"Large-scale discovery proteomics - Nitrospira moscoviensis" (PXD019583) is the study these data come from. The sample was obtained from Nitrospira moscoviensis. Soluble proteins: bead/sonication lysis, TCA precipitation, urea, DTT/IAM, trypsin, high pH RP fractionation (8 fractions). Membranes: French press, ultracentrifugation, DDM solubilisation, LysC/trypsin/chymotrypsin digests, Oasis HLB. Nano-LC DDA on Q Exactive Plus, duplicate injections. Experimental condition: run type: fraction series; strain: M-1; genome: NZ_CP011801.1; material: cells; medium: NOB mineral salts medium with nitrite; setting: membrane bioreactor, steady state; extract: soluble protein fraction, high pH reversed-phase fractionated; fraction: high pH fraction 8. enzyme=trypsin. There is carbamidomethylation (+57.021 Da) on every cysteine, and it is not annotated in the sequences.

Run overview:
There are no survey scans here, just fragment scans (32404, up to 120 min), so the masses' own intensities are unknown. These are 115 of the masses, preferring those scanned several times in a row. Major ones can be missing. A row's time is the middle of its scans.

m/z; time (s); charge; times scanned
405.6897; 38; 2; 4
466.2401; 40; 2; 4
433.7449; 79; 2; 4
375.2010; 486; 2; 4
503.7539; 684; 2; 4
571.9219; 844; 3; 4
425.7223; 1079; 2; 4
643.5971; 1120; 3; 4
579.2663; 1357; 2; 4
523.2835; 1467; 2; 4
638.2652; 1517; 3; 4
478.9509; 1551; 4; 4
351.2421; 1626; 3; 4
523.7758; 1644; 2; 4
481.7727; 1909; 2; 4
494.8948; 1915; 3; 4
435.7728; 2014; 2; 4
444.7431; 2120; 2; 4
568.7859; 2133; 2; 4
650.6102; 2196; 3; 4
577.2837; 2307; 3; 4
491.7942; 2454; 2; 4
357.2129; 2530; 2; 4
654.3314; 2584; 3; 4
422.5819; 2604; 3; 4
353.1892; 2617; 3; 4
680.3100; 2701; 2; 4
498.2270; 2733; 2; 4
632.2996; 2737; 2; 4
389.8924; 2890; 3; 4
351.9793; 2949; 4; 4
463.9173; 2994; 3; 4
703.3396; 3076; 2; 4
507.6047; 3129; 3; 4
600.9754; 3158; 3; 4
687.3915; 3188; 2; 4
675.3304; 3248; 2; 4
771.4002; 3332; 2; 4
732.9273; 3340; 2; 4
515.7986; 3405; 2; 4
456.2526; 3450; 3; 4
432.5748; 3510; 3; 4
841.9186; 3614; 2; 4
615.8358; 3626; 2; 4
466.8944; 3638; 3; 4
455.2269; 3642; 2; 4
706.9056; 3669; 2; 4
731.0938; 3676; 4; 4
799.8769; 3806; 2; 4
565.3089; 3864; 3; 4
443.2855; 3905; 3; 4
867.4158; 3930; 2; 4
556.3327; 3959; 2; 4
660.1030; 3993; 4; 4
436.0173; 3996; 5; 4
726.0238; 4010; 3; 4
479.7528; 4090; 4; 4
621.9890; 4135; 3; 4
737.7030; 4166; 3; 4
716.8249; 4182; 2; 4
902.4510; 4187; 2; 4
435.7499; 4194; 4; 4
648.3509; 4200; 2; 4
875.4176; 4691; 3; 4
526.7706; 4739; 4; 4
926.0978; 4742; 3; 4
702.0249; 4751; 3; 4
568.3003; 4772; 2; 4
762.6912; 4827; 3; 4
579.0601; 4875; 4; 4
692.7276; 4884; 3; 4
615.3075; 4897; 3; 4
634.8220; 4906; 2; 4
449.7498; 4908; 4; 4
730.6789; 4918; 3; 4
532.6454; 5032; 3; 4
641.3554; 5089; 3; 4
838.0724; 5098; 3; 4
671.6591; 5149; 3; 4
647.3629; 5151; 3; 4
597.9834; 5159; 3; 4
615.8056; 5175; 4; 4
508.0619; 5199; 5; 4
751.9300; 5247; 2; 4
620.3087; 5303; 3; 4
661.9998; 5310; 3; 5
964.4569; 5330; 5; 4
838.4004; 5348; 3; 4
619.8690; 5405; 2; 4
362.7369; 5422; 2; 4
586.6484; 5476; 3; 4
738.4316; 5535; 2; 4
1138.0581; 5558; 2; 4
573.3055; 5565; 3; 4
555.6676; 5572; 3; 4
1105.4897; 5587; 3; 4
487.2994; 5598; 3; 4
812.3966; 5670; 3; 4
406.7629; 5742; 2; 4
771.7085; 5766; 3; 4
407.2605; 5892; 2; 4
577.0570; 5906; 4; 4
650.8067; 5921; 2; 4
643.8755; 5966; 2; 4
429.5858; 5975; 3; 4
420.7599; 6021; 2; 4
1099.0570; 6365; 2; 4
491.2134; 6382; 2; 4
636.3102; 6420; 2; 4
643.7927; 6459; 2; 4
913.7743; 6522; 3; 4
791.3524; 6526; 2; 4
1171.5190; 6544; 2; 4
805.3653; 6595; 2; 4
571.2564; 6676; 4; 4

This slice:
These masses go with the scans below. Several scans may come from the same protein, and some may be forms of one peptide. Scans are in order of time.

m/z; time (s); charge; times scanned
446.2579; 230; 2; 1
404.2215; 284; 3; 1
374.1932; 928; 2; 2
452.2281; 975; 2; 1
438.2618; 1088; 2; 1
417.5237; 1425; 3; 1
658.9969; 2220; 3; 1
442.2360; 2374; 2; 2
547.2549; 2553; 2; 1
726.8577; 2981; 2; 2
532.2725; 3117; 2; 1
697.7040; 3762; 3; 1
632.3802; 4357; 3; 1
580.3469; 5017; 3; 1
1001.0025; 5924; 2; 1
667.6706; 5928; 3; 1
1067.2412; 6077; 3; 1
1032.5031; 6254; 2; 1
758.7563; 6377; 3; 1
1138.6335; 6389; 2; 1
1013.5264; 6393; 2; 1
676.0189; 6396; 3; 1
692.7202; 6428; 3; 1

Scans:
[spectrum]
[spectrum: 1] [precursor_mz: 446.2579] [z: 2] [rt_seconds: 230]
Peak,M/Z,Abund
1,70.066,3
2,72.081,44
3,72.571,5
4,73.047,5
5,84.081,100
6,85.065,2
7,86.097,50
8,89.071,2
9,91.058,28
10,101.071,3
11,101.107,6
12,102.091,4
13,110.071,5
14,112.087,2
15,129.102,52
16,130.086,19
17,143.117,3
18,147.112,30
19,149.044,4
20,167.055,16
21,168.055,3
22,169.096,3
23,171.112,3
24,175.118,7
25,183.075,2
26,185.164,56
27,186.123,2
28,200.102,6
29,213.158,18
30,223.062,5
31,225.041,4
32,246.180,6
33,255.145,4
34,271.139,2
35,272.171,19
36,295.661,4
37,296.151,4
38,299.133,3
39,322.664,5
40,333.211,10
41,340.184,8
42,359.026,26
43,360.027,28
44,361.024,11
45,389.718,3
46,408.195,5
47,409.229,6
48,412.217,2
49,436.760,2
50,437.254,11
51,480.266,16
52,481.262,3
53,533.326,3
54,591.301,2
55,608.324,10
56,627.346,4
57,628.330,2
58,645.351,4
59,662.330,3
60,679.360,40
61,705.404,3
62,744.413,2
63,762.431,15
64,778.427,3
Fragment matches: 175.118 y(1) | 272.171 y(2) | 409.229 y(3) | 480.266 y(4) | 608.324 y(5) | 679.360 y(6) | 340.184 y(6)^2 | 778.427 y(7) | 389.718 y(7)^2 | 213.158 b(2) | 255.145 y(2)-NH3 | 591.301 y(5)-NH3 | 296.151 y(5)-NH3^2 | 662.330 y(6)-NH3 | 185.164 a(2) | 437.254 precursor-H2O^2 | 143.117 int. VA-CO | 171.112 int. VA | 200.102 int. AQ | 271.139 int. AQA | 408.195 int. AQAH | 70.066 Imm-P | 72.081 Imm-V | 86.097 Imm-L/I | 101.071 Imm-Q | 110.071 Imm-H | 112.087 Imm-R-NH3
Best match: LVAQAHPR
Match confidence: near certain

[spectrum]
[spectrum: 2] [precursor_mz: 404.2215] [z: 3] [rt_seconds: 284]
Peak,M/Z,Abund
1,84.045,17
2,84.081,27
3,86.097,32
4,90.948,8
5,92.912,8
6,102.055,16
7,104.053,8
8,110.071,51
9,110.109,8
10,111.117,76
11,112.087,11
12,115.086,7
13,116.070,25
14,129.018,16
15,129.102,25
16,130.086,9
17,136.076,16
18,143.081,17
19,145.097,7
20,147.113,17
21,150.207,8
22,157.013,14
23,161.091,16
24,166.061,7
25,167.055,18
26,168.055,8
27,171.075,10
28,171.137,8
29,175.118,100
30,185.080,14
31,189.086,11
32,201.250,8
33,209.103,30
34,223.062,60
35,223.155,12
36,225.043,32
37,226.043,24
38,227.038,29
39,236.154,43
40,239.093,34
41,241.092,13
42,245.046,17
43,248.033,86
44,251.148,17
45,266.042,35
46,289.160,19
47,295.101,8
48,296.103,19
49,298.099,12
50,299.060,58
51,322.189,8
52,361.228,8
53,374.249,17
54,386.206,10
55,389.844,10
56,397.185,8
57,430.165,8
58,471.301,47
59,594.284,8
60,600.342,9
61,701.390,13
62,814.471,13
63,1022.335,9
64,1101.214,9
Fragment matches: 175.118 y(1) | 374.249 y(3) | 471.301 y(4) | 236.154 y(4)^2 | 600.342 y(5) | 701.390 y(6) | 814.471 y(7) | 189.086 b(2) | 397.185 b(4) | 171.075 b(2)-H2O | 161.091 a(2) | 84.045 Imm-E-H2O | 84.081 Imm-K-NH3 | 86.097 Imm-L/I | 102.055 Imm-E | 110.071 Imm-H | 112.087 Imm-R-NH3
Best match: STAHLTEPAKR
Match confidence: near certain

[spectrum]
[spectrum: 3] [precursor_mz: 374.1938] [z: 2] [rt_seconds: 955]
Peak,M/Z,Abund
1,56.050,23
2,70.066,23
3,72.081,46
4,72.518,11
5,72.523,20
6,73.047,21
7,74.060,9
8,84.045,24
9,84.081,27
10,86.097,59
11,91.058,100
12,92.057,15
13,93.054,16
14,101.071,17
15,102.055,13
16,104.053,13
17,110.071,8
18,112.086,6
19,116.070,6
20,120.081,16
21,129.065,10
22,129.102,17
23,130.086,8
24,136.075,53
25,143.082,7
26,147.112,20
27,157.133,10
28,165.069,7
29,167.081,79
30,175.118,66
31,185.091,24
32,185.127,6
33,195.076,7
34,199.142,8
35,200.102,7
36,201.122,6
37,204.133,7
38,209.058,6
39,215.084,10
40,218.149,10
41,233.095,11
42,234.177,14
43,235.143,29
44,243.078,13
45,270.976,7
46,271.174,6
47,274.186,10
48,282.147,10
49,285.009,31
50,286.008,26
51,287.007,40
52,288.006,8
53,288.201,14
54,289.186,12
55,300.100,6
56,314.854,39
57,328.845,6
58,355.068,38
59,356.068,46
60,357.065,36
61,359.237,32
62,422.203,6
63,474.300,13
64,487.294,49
Fragment matches: 175.118 y(1) | 288.201 y(2) | 359.237 y(3) | 487.294 y(5) | 271.174 y(2)-NH3 | 243.078 b(2)-H2O | 300.100 b(3)-H2O | 102.055 a(1) | 233.095 a(2) | 200.102 int. GAA | 84.045 Imm-E-H2O | 86.097 Imm-L/I | 104.053 Imm-M | 112.086 Imm-R-NH3
Best match: EMGAALR
Match confidence: very likely

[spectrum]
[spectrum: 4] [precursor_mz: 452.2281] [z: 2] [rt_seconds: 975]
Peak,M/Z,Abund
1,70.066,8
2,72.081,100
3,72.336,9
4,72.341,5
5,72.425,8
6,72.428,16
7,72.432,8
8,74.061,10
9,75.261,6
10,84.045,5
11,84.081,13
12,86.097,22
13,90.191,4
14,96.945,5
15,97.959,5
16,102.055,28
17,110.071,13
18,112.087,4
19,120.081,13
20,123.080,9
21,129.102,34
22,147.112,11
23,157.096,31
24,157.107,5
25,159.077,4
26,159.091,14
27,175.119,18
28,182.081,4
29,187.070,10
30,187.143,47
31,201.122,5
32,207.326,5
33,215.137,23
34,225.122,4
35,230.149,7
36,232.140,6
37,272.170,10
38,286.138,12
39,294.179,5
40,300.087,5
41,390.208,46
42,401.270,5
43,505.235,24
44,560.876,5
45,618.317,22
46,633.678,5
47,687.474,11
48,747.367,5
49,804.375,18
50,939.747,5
Fragment matches: 175.119 y(1) | 232.140 y(2) | 390.208 y(4) | 505.235 y(5) | 618.317 y(6) | 747.367 y(7) | 804.375 y(8) | 157.096 b(2) | 286.138 b(3) | 157.107 y(1)-H2O | 129.102 a(2) | 159.077 int. GT | 187.070 int. GE | 72.081 Imm-V | 74.061 Imm-T | 84.045 Imm-E-H2O | 86.097 Imm-L/I | 102.055 Imm-E | 112.087 Imm-R-NH3
Best match: VGELDGTGR
Match confidence: near certain

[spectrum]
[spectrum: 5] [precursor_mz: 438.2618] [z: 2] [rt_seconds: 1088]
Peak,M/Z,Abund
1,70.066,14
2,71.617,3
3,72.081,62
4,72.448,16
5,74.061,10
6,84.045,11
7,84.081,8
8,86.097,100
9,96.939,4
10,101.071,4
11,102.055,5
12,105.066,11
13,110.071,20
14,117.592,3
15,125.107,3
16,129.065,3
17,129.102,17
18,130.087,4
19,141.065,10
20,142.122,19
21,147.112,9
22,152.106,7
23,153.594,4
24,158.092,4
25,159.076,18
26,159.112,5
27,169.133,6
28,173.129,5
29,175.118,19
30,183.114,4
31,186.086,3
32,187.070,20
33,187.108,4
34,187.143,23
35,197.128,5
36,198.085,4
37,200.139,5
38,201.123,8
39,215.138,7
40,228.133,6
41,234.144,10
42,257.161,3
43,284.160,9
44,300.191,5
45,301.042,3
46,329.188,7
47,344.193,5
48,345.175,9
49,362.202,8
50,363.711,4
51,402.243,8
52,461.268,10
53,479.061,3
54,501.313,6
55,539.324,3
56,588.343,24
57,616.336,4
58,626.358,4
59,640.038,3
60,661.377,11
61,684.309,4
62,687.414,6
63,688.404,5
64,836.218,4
Fragment matches: 147.112 y(1) | 234.144 y(2) | 362.202 y(3) | 461.268 y(4) | 661.377 y(6) | 215.138 b(2) | 129.102 y(1)-H2O | 130.087 y(1)-NH3 | 344.193 y(3)-H2O | 345.175 y(3)-NH3 | 197.128 b(2)-H2O | 284.160 b(3)-H2O | 187.143 a(2) | 173.129 int. SL-CO | 183.114 int. SL-H2O | 200.139 int. VQ-CO | 201.123 int. SL | 228.133 int. VQ | 300.191 int. SLV | 72.081 Imm-V | 74.061 Imm-T | 84.045 Imm-Q-NH3 | 84.081 Imm-K-NH3 | 86.097 Imm-L/I | 101.071 Imm-Q
Best match: LTSLVQSK
Match confidence: near certain
Looks chimeric with: GEVSVQVR, charge 2, m/z 437.24; its peaks: 175.118 y(1) | 187.070 b(2) | 402.243 y(3) | 501.313 y(4) | 588.343 y(5) | 687.414 y(6)

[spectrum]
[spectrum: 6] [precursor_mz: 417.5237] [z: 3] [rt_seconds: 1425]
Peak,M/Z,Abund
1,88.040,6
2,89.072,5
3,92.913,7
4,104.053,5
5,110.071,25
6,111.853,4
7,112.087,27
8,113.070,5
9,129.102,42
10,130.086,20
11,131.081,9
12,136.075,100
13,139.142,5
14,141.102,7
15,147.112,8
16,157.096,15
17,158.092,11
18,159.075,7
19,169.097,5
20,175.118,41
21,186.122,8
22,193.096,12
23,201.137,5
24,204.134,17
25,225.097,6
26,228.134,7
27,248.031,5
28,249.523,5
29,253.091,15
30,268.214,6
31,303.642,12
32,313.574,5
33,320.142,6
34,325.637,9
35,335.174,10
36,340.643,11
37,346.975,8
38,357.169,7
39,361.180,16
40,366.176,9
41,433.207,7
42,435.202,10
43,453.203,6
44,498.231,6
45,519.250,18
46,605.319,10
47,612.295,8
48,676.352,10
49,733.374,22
Fragment matches: 147.112 y(1) | 204.134 y(2) | 335.174 y(3) | 498.231 y(4) | 253.091 b(2) | 366.176 b(3) | 453.203 b(4) | 129.102 y(1)-H2O | 130.086 y(1)-NH3 | 186.122 y(2)-H2O | 88.040 a(1) | 225.097 a(2) | 104.053 Imm-M | 110.071 Imm-H | 136.075 Imm-Y
Best match: DHLSHYYMGK
Match confidence: near certain

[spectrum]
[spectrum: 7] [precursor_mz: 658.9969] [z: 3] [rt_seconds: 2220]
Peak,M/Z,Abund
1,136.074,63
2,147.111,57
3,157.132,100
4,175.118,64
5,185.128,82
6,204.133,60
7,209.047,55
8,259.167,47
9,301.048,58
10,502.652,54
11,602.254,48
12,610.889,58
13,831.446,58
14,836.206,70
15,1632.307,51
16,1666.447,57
Fragment matches: 147.111 y(1) | 204.133 y(2) | 185.128 b(2) | 157.132 a(2) | 136.074 Imm-Y
Best match: ALLANNKDHLSHYYMGK
Match confidence: toss-up

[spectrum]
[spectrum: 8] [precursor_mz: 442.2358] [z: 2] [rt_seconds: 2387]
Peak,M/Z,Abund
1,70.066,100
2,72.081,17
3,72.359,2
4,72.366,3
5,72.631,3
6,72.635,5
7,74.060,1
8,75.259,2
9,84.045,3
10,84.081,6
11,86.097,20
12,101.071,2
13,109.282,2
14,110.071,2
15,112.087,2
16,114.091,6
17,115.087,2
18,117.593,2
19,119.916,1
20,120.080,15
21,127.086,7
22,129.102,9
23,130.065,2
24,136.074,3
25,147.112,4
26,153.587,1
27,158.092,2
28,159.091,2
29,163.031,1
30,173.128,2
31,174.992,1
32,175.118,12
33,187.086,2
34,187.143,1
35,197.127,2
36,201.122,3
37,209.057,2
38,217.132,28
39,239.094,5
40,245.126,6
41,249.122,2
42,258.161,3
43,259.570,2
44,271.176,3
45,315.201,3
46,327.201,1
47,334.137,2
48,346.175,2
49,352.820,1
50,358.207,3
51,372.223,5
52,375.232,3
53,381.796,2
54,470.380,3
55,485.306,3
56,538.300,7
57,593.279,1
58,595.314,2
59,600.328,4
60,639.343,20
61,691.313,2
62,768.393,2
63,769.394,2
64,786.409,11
Fragment matches: 175.118 y(1) | 375.232 y(3) | 538.300 y(4) | 639.343 y(5) | 786.409 y(6) | 245.126 b(2) | 346.175 b(3) | 158.092 y(1)-NH3 | 271.176 y(2)-NH3 | 358.207 y(3)-NH3 | 768.393 y(6)-H2O | 217.132 a(2) | 173.128 int. SI-CO | 201.122 int. SI | 249.122 int. FT | 70.066 Imm-P | 74.060 Imm-T | 86.097 Imm-L/I | 112.087 Imm-R-NH3 | 120.080 Imm-F | 136.074 Imm-Y
Best match: PFTYSIR
Match confidence: near certain

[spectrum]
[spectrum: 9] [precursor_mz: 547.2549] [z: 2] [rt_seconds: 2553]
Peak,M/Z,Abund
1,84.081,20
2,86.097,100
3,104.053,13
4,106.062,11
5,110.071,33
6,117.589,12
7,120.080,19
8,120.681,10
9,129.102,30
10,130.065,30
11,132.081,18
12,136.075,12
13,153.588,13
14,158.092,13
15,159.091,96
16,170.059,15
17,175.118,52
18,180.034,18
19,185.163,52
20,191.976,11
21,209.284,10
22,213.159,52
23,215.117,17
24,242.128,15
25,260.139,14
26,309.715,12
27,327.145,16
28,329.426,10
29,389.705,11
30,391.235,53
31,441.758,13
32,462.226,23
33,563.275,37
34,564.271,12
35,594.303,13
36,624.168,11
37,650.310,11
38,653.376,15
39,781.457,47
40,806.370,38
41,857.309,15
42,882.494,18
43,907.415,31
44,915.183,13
Fragment matches: 175.118 y(1) | 462.226 y(4) | 563.275 y(5) | 806.370 y(7) | 907.415 y(8) | 158.092 y(1)-NH3 | 327.145 b(3)-H2O | 260.139 a(2) | 159.091 Imm-W
Best match: WTGWTTADR
Match confidence: near certain

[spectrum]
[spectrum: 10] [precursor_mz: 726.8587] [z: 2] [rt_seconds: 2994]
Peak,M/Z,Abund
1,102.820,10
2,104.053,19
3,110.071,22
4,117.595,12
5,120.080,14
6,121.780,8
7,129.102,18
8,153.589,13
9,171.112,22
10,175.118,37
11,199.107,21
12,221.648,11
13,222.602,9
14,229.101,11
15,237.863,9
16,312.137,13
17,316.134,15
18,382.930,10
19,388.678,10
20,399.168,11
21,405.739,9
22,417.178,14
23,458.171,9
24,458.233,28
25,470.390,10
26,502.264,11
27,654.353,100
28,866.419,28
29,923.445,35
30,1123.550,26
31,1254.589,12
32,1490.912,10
Fragment matches: 175.118 y(1) | 458.233 y(4) | 654.353 y(6) | 923.445 y(9) | 199.107 b(2) | 417.178 b(4) | 312.137 b(3)-H2O | 399.168 b(4)-H2O | 171.112 a(2) | 229.101 int. PM | 316.134 int. PMS | 104.053 Imm-M
Best match: TPMSLGPDPVPADR
Match confidence: very likely

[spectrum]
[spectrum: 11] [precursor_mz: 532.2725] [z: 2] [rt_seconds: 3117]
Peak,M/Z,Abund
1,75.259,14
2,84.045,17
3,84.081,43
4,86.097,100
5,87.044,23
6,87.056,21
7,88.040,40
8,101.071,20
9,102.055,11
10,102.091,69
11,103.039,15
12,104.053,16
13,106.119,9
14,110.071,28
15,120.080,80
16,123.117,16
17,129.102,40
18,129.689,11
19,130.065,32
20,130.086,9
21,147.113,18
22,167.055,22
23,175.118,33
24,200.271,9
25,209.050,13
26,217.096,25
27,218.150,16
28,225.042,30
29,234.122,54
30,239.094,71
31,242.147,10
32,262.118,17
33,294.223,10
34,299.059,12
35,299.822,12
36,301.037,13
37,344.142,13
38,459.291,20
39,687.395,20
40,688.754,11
Fragment matches: 147.113 y(1) | 218.150 y(2) | 459.291 y(4) | 687.395 y(6) | 262.118 b(2) | 129.102 y(1)-H2O | 130.086 y(1)-NH3 | 87.056 a(1) | 234.122 a(2) | 344.142 int. DLD | 84.045 Imm-Q-NH3 | 84.081 Imm-K-NH3 | 86.097 Imm-L/I | 88.040 Imm-D | 101.071 Imm-Q | 120.080 Imm-F
Best match: NFDLDLQAK
Match confidence: near certain

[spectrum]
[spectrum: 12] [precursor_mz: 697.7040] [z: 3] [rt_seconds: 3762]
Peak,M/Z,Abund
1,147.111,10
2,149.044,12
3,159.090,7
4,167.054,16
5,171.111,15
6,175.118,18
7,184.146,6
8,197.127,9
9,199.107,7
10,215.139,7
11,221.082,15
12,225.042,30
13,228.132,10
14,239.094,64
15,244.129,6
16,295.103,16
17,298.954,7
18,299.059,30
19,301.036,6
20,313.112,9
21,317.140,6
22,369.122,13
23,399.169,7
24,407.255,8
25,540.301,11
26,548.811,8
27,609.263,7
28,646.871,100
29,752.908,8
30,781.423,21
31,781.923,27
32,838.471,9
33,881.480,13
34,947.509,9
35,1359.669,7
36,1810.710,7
Fragment matches: 175.118 y(1) | 407.255 y(7)^2 | 548.811 y(10)^2 | 646.871 y(12)^2 | 752.908 y(14)^2 | 781.423 y(15)^2 | 881.480 y(17)^2 | 199.107 b(2) | 540.301 y(10)-NH3^2 | 399.169 b(4)-H2O | 171.111 a(2) | 781.923 y(15)^2 iso1
Best match: TPMSLGPDPVPADRVNVIGR
Match confidence: very likely

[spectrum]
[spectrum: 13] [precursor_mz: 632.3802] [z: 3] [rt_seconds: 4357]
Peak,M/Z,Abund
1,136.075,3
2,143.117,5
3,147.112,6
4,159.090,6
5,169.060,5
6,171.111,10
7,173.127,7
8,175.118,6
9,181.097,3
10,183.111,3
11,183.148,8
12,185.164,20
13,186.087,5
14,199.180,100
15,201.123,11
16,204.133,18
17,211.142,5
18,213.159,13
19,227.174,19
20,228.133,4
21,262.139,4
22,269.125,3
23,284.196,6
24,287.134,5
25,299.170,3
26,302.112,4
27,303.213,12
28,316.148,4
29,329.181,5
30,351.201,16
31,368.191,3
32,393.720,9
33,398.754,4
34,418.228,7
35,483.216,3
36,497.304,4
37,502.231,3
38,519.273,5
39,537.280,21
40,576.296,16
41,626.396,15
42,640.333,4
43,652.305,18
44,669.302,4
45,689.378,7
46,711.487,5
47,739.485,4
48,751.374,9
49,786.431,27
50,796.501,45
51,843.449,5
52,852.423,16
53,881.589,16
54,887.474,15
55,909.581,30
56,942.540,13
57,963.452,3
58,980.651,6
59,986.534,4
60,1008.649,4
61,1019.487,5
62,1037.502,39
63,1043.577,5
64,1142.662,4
Fragment matches: 147.112 y(1) | 262.139 y(2) | 418.228 y(4) | 519.273 y(5) | 576.296 y(6) | 689.378 y(7) | 786.431 y(8) | 393.720 y(8)^2 | 887.474 y(9) | 626.396 b(6) | 739.485 b(7) | 796.501 b(8) | 398.754 b(8)^2 | 909.581 b(9) | 1008.649 b(10) | 711.487 a(7) | 881.589 a(9) | 980.651 a(10) | 228.133 int. GLG | 329.181 int. TGLG
Best match: RIVVTGLGLVTPLGTGVDK
Match confidence: near certain
Looks chimeric with: LIGQTVDWFGK, charge 2, m/z 632.34; its peaks: 204.133 y(2) | 227.174 b(2) | 284.196 b(3) | 351.201 y(3) | 537.280 y(4) | 652.305 y(5) | 751.374 y(6) | 852.423 y(7) | 1037.502 y(9)

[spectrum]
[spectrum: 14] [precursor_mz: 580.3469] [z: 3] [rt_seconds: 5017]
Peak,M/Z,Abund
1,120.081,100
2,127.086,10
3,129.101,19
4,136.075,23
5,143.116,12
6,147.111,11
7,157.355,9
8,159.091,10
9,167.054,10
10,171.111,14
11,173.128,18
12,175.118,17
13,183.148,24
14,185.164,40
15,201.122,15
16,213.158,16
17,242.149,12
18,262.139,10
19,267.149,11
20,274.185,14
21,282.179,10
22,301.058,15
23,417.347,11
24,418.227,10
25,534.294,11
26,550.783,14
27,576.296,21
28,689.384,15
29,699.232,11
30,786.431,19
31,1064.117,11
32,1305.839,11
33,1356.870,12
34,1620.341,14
Compared with scan 13, the neutral mass is about 156.10 Da lighter. The peaks in common include scan 13's y(1), y(2), y(4), y(6), y(7) and y(8).
Fragment matches: 147.111 y(1) | 262.139 y(2) | 418.227 y(4) | 576.296 y(6) | 689.384 y(7) | 786.431 y(8) | 213.158 b(2) | 129.101 y(1)-H2O | 185.164 a(2)
Best match: IVVTGLGLVTPLGTGVDK
Match confidence: very likely

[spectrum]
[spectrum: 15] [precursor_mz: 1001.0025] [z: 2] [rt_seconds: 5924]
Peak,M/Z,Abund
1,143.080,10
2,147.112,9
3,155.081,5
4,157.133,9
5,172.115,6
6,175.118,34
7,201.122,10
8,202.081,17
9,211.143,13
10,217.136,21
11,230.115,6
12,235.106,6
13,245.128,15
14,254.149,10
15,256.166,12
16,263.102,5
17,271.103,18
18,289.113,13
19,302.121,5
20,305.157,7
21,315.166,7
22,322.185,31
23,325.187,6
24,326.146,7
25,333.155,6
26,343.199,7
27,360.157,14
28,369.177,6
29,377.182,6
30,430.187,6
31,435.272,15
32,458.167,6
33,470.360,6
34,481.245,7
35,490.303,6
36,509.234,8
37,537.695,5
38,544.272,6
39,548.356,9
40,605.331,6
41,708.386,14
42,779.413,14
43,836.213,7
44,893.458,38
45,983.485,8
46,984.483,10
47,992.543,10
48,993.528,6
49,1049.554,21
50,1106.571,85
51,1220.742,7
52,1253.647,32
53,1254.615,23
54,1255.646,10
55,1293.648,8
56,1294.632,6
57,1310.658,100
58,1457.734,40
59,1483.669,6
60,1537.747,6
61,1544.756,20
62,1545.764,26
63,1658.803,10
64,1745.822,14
Fragment matches: 175.118 y(1) | 322.185 y(2) | 435.272 y(3) | 548.356 y(4) | 708.386 y(5) | 779.413 y(6) | 893.458 y(7) | 992.543 y(8) | 1049.554 y(9) | 1106.571 y(10) | 1253.647 y(11) | 1310.658 y(12) | 1457.734 y(13) | 1544.756 y(14) | 1658.803 y(15) | 1745.822 y(16) | 143.080 b(2) | 256.166 b(3) | 343.199 b(4) | 544.272 b(6) | 305.157 y(2)-NH3 | 1293.648 y(12)-NH3 | 325.187 b(4)-H2O | 201.122 int. LS | 202.081 int. SN | 235.106 int. SF | 271.103 int. SNS-H2O | 289.113 int. SNS | 315.166 int. LSN | 1545.764 y(14) iso1
Best match: AALSNSFGFGGVNACLIFR
Match confidence: near certain

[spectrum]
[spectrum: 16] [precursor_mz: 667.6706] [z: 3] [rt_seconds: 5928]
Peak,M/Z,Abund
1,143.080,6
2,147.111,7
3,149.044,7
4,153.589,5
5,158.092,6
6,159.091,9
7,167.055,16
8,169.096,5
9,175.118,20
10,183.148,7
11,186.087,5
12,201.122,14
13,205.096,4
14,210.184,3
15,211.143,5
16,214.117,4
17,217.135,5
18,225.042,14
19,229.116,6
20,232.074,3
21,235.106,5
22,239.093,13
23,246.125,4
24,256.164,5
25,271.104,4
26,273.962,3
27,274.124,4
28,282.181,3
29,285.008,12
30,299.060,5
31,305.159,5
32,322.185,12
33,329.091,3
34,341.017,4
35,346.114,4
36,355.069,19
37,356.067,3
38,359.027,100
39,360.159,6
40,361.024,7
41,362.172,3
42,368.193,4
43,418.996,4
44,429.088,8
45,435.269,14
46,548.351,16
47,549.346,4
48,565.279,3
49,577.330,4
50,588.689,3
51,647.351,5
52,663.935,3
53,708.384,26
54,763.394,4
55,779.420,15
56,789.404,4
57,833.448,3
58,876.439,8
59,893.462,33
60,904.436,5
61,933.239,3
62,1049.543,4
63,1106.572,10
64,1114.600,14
The same neutral mass as scan 15, at another charge and at about the same time. Shared peaks include scan 15's y(2), y(3), y(4), y(5), y(6), y(7), y(9) and y(10).
Fragment matches: 175.118 y(1) | 322.185 y(2) | 435.269 y(3) | 548.351 y(4) | 708.384 y(5) | 779.420 y(6) | 893.462 y(7) | 1049.543 y(9) | 1106.572 y(10) | 143.080 b(2) | 256.164 b(3) | 158.092 y(1)-NH3 | 305.159 y(2)-NH3 | 876.439 y(7)-NH3 | 214.117 int. GGV | 346.114 int. NAC
Best match: AALSNSFGFGGVNACLIFR
Match confidence: near certain

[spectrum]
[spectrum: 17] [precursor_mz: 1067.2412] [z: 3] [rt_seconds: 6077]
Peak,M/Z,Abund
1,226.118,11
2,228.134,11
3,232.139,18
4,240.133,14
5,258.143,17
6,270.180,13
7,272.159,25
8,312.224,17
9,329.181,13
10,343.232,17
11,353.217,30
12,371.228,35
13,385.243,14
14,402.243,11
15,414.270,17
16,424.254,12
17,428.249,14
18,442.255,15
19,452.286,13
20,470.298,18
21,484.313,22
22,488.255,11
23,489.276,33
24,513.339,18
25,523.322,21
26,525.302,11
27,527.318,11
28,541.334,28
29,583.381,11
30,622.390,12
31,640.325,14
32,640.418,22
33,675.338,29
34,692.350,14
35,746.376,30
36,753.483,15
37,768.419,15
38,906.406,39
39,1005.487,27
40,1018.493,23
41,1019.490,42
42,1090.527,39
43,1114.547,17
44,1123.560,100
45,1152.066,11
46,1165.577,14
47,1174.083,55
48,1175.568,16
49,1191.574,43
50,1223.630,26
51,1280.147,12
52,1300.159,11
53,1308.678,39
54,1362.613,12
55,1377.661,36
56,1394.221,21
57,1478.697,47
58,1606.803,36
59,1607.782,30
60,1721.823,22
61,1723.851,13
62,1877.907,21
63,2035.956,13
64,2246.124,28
Fragment matches: 232.139 y(2) | 402.243 y(4) | 489.276 y(5) | 675.338 y(7) | 746.376 y(8) | 906.406 y(9) | 1019.490 y(10) | 1090.527 y(11) | 1191.574 y(12) | 1377.661 y(13) | 1478.697 y(14) | 1606.803 y(15) | 1721.823 y(16) | 1877.907 y(18) | 1018.493 y(20)^2 | 2246.124 y(22) | 1123.560 y(22)^2 | 1174.083 y(23)^2 | 1223.630 y(24)^2 | 1280.147 y(25)^2 | 1308.678 y(26)^2 | 312.224 b(3) | 470.298 b(5) | 583.381 b(6) | 753.483 b(8) | 1114.547 y(22)-H2O^2 | 1165.577 y(23)-NH3^2 | 1300.159 y(26)-NH3^2 | 452.286 b(5)-H2O | 622.390 b(7)-H2O | 228.134 int. GLG | 240.133 int. VTG-H2O | 258.143 int. VTG | 270.180 int. GLV | 272.159 int. TGL | 329.181 int. TGLG | 371.228 int. VTGL | 525.302 int. PLGTGV
Best match: IVVTGLGLVTPLGTGVDKTWTALCAGESGIGR via the M+1 peak
Match confidence: near certain

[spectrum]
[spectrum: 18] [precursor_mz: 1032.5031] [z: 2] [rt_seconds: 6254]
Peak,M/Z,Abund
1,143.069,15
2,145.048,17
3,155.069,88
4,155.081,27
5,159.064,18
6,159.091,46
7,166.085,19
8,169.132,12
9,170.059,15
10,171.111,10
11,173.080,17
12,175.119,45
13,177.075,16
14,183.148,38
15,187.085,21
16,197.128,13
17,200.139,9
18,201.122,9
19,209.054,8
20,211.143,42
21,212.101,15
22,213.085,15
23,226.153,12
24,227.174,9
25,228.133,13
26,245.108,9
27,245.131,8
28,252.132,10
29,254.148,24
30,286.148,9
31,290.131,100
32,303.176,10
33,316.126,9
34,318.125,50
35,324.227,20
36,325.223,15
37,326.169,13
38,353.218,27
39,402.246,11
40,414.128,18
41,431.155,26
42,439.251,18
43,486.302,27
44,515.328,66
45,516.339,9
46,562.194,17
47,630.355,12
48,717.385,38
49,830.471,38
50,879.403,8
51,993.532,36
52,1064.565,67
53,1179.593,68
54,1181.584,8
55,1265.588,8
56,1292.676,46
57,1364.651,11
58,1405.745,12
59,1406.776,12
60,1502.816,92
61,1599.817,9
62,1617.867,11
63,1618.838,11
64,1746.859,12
Fragment matches: 175.119 y(1) | 303.176 y(2) | 402.246 y(3) | 515.328 y(4) | 630.355 y(5) | 717.385 y(6) | 830.471 y(7) | 993.532 y(8) | 1064.565 y(9) | 1179.593 y(10) | 1292.676 y(11) | 1502.816 y(13) | 318.125 b(2) | 562.194 b(4) | 286.148 y(2)-NH3 | 1599.817 y(14)-H2O | 290.131 a(2) | 183.148 int. PL-CO | 200.139 int. VQ-CO | 201.122 int. LS | 211.143 int. PL | 213.085 int. DP | 227.174 int. LL | 228.133 int. VQ | 316.126 int. WE | 324.227 int. PLL | 326.169 int. DPL | 431.155 int. WED | 439.251 int. DPLL | 159.091 Imm-W
Best match: MWEDPLLDAYLSDIVQR
Match confidence: near certain

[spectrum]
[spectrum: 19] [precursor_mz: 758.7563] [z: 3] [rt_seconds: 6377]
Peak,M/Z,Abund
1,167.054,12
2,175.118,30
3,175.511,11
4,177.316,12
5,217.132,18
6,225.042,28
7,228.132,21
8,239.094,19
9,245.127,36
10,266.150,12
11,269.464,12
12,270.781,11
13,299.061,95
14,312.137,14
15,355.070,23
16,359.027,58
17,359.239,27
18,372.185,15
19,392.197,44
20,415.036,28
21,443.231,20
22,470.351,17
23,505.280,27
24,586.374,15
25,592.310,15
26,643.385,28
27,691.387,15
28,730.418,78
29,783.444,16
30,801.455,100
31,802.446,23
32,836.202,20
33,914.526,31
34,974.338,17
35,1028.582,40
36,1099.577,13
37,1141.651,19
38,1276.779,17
Fragment matches: 175.118 y(1) | 359.239 y(3) | 643.385 y(6) | 730.418 y(7) | 801.455 y(8) | 1028.582 y(10) | 783.444 y(8)-H2O | 266.150 b(3)-H2O | 372.185 int. SGQV | 392.197 int. PFF | 443.231 int. IPMT | 505.280 int. PFFI
Best match: VSPFFIPMTIINLASGQVAIR
Match confidence: near certain

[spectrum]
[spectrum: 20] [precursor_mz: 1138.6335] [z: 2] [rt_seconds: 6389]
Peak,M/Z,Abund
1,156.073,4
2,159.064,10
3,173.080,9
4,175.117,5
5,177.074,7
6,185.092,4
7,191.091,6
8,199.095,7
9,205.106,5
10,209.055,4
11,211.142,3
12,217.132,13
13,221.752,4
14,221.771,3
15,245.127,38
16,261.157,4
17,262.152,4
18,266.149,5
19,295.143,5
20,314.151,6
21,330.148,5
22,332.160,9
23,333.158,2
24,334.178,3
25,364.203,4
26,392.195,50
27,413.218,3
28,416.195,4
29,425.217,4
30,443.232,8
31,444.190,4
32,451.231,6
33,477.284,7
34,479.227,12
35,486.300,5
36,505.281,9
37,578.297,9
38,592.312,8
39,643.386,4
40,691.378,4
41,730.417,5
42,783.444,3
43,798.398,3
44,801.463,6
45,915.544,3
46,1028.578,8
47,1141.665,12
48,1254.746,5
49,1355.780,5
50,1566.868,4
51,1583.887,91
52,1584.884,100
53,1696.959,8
Fragment matches: 175.117 y(1) | 643.386 y(6) | 730.417 y(7) | 801.463 y(8) | 1028.578 y(10) | 1141.665 y(11) | 1254.746 y(12) | 1355.780 y(13) | 1583.887 y(15) | 1696.959 y(16) | 578.297 b(5) | 691.378 b(6) | 783.444 y(8)-H2O | 1566.868 y(15)-NH3 | 266.149 b(3)-H2O | 413.218 b(4)-H2O | 314.151 int. SPF-H2O | 330.148 int. PMT | 332.160 int. SPF | 392.195 int. PFF | 443.232 int. IPMT | 479.227 int. SPFF | 505.281 int. PFFI | 1584.884 y(15) iso1
Best match: VSPFFIPMTIINLASGQVAIR via the M+2 peak
Match confidence: near certain

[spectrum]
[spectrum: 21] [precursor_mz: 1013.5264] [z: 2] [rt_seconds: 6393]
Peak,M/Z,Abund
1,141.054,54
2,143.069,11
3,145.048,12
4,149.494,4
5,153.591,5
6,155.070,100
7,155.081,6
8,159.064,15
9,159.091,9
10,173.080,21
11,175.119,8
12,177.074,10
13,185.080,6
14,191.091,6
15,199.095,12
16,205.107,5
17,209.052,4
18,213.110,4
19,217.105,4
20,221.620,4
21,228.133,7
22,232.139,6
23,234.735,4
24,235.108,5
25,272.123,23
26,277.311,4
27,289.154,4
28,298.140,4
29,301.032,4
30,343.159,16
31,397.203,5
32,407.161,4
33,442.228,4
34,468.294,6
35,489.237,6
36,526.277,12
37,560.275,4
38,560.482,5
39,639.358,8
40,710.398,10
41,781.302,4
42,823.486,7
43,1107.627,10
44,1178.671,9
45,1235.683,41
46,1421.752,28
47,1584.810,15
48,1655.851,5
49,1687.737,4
Fragment matches: 175.119 y(1) | 232.139 y(2) | 526.277 y(4) | 639.358 y(5) | 710.398 y(6) | 823.486 y(7) | 1107.627 y(10) | 1178.671 y(11) | 1235.683 y(12) | 1421.752 y(13) | 1584.810 y(14) | 1655.851 y(15) | 272.123 b(3) | 442.228 b(5) | 343.159 int. GDVA | 159.091 Imm-W
Best match: VGDVAYWGAGQVLAIFFGR
Match confidence: near certain

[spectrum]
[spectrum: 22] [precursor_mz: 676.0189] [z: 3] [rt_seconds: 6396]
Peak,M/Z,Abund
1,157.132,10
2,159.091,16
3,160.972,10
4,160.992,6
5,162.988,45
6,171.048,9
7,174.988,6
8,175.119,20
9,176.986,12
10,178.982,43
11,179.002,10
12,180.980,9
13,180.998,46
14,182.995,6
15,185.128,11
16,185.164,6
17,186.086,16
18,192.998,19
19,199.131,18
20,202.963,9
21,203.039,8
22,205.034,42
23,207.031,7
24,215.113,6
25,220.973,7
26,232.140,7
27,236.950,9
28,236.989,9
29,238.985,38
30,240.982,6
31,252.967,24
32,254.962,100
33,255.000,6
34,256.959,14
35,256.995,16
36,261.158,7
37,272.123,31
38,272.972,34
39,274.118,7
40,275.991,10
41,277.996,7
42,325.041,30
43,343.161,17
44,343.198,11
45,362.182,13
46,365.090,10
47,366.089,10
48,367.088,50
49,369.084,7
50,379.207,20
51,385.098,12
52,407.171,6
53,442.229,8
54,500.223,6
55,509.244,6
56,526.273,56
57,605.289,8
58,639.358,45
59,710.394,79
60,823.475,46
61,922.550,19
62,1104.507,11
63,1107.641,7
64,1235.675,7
The same neutral mass as scan 21, in a different charge state and at about the same time. The peaks in common include that scan's b(5), y(1), y(2), y(4), y(5), y(6), y(7) and y(12).
Fragment matches: 175.119 y(1) | 232.140 y(2) | 379.207 y(3) | 526.273 y(4) | 639.358 y(5) | 710.394 y(6) | 823.475 y(7) | 922.550 y(8) | 1235.675 y(12) | 272.123 b(3) | 442.229 b(5) | 605.289 b(6) | 1104.507 b(11) | 215.113 y(2)-NH3 | 362.182 y(3)-NH3 | 509.244 y(4)-NH3 | 186.086 int. GAG | 343.161 int. GDVA | 407.171 int. YWG | 159.091 Imm-W
Best match: VGDVAYWGAGQVLAIFFGR
Match confidence: near certain

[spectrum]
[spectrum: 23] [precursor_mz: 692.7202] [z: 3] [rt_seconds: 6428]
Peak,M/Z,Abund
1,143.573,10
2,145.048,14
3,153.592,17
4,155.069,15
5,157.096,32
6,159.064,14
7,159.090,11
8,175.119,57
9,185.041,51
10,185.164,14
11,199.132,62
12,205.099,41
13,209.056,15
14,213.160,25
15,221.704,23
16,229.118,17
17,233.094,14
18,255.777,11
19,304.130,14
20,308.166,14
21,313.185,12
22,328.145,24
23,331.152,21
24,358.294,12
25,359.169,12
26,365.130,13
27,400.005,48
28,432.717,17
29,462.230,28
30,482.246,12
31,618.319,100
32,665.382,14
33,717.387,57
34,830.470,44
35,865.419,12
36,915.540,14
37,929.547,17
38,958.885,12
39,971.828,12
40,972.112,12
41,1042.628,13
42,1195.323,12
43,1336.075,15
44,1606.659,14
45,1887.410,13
Fragment matches: 175.119 y(1) | 462.230 y(4) | 618.319 y(6) | 717.387 y(7) | 830.470 y(8) | 929.547 y(9) | 1042.628 y(10) | 233.094 b(2) | 304.130 b(3) | 205.099 a(2) | 313.185 int. QAL
Best match: TMAFTQALVALVLVGVATDR
Match confidence: very likely

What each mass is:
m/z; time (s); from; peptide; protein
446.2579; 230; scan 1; LVAQAHPR; Peptidase M48 domain-containing protein (A0A0K2G986)
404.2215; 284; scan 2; STAHLTEPAKR; Cyclophilin TM1367-like domain-containing protein (A0A0K2GAA9)
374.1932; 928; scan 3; EMGAALR; ruvB
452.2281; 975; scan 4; VGELDGTGR; Uncharacterized protein (A0A0K2GD89)
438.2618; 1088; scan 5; LTSLVQSK; Peptidase M48 domain-containing protein (A0A0K2G986)
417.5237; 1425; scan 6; DHLSHYYMGK; Peptidase M48 domain-containing protein (A0A0K2G986)
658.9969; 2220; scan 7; ALLANNKDHLSHYYMGK (uncertain); Peptidase M48 domain-containing protein (A0A0K2G986), if the peptide is right
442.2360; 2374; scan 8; PFTYSIR; Peptidase M48 domain-containing protein (A0A0K2G986)
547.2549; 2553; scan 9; WTGWTTADR; Uncharacterized protein (A0A0K2GD89)
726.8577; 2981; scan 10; TPMSLGPDPVPADR; Cyclophilin TM1367-like domain-containing protein (A0A0K2GAA9)
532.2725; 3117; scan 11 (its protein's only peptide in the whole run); NFDLDLQAK; Putative general secretion pathway protein I (A0A0K2GD53) (rests on one peptide)
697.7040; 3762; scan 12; TPMSLGPDPVPADRVNVIGR; Cyclophilin TM1367-like domain-containing protein (A0A0K2GAA9)
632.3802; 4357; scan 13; RIVVTGLGLVTPLGTGVDK; fabF
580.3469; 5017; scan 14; IVVTGLGLVTPLGTGVDK; fabF
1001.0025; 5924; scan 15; AALSNSFGFGGVNACLIFR; fabF
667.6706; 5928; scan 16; AALSNSFGFGGVNACLIFR; fabF
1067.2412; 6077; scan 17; IVVTGLGLVTPLGTGVDKTWTALCAGESGIGR via the M+1 peak; fabF
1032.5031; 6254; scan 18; MWEDPLLDAYLSDIVQR; Peptidase M48 domain-containing protein (A0A0K2G986)
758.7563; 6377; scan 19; VSPFFIPMTIINLASGQVAIR; fabF
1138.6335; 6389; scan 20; VSPFFIPMTIINLASGQVAIR via the M+2 peak; fabF
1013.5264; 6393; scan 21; VGDVAYWGAGQVLAIFFGR; Cyclophilin TM1367-like domain-containing protein (A0A0K2GAA9)
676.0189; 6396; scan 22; VGDVAYWGAGQVLAIFFGR; Cyclophilin TM1367-like domain-containing protein (A0A0K2GAA9)
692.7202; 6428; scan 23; TMAFTQALVALVLVGVATDR; Uncharacterized protein (A0A0K2GD89)

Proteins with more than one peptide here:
- Scans 1, 5, 6, 8 and 18: 5 peptides of Peptidase M48 domain-containing protein (NITMOv2_1069, A0A0K2G986). These scans cover residues 78-109, 271-278 and 333-342 of its 420 residues. Scan 7 may belong here too.
- Scans 2, 10, 12, 21 and 22: 4 peptides of Cyclophilin TM1367-like domain-containing protein (NITMOv2_1453, A0A0K2GAA9). These scans cover residues 2-12 and 72-110 of its 132 residues.
- Scans 4, 9 and 23: 3 peptides of Uncharacterized protein (NITMOv2_2498, A0A0K2GD89). These scans cover residues 48-56 and 155-183 of its 430 residues.
- Scans 13, 14, 15, 16, 17, 19 and 20: 5 peptides of 3-oxoacyl-[acyl-carrier-protein] synthase 2 (fabF, A0A0K2G906). These scans cover residues 8-40, 133-153 and 394-412 of its 416 residues.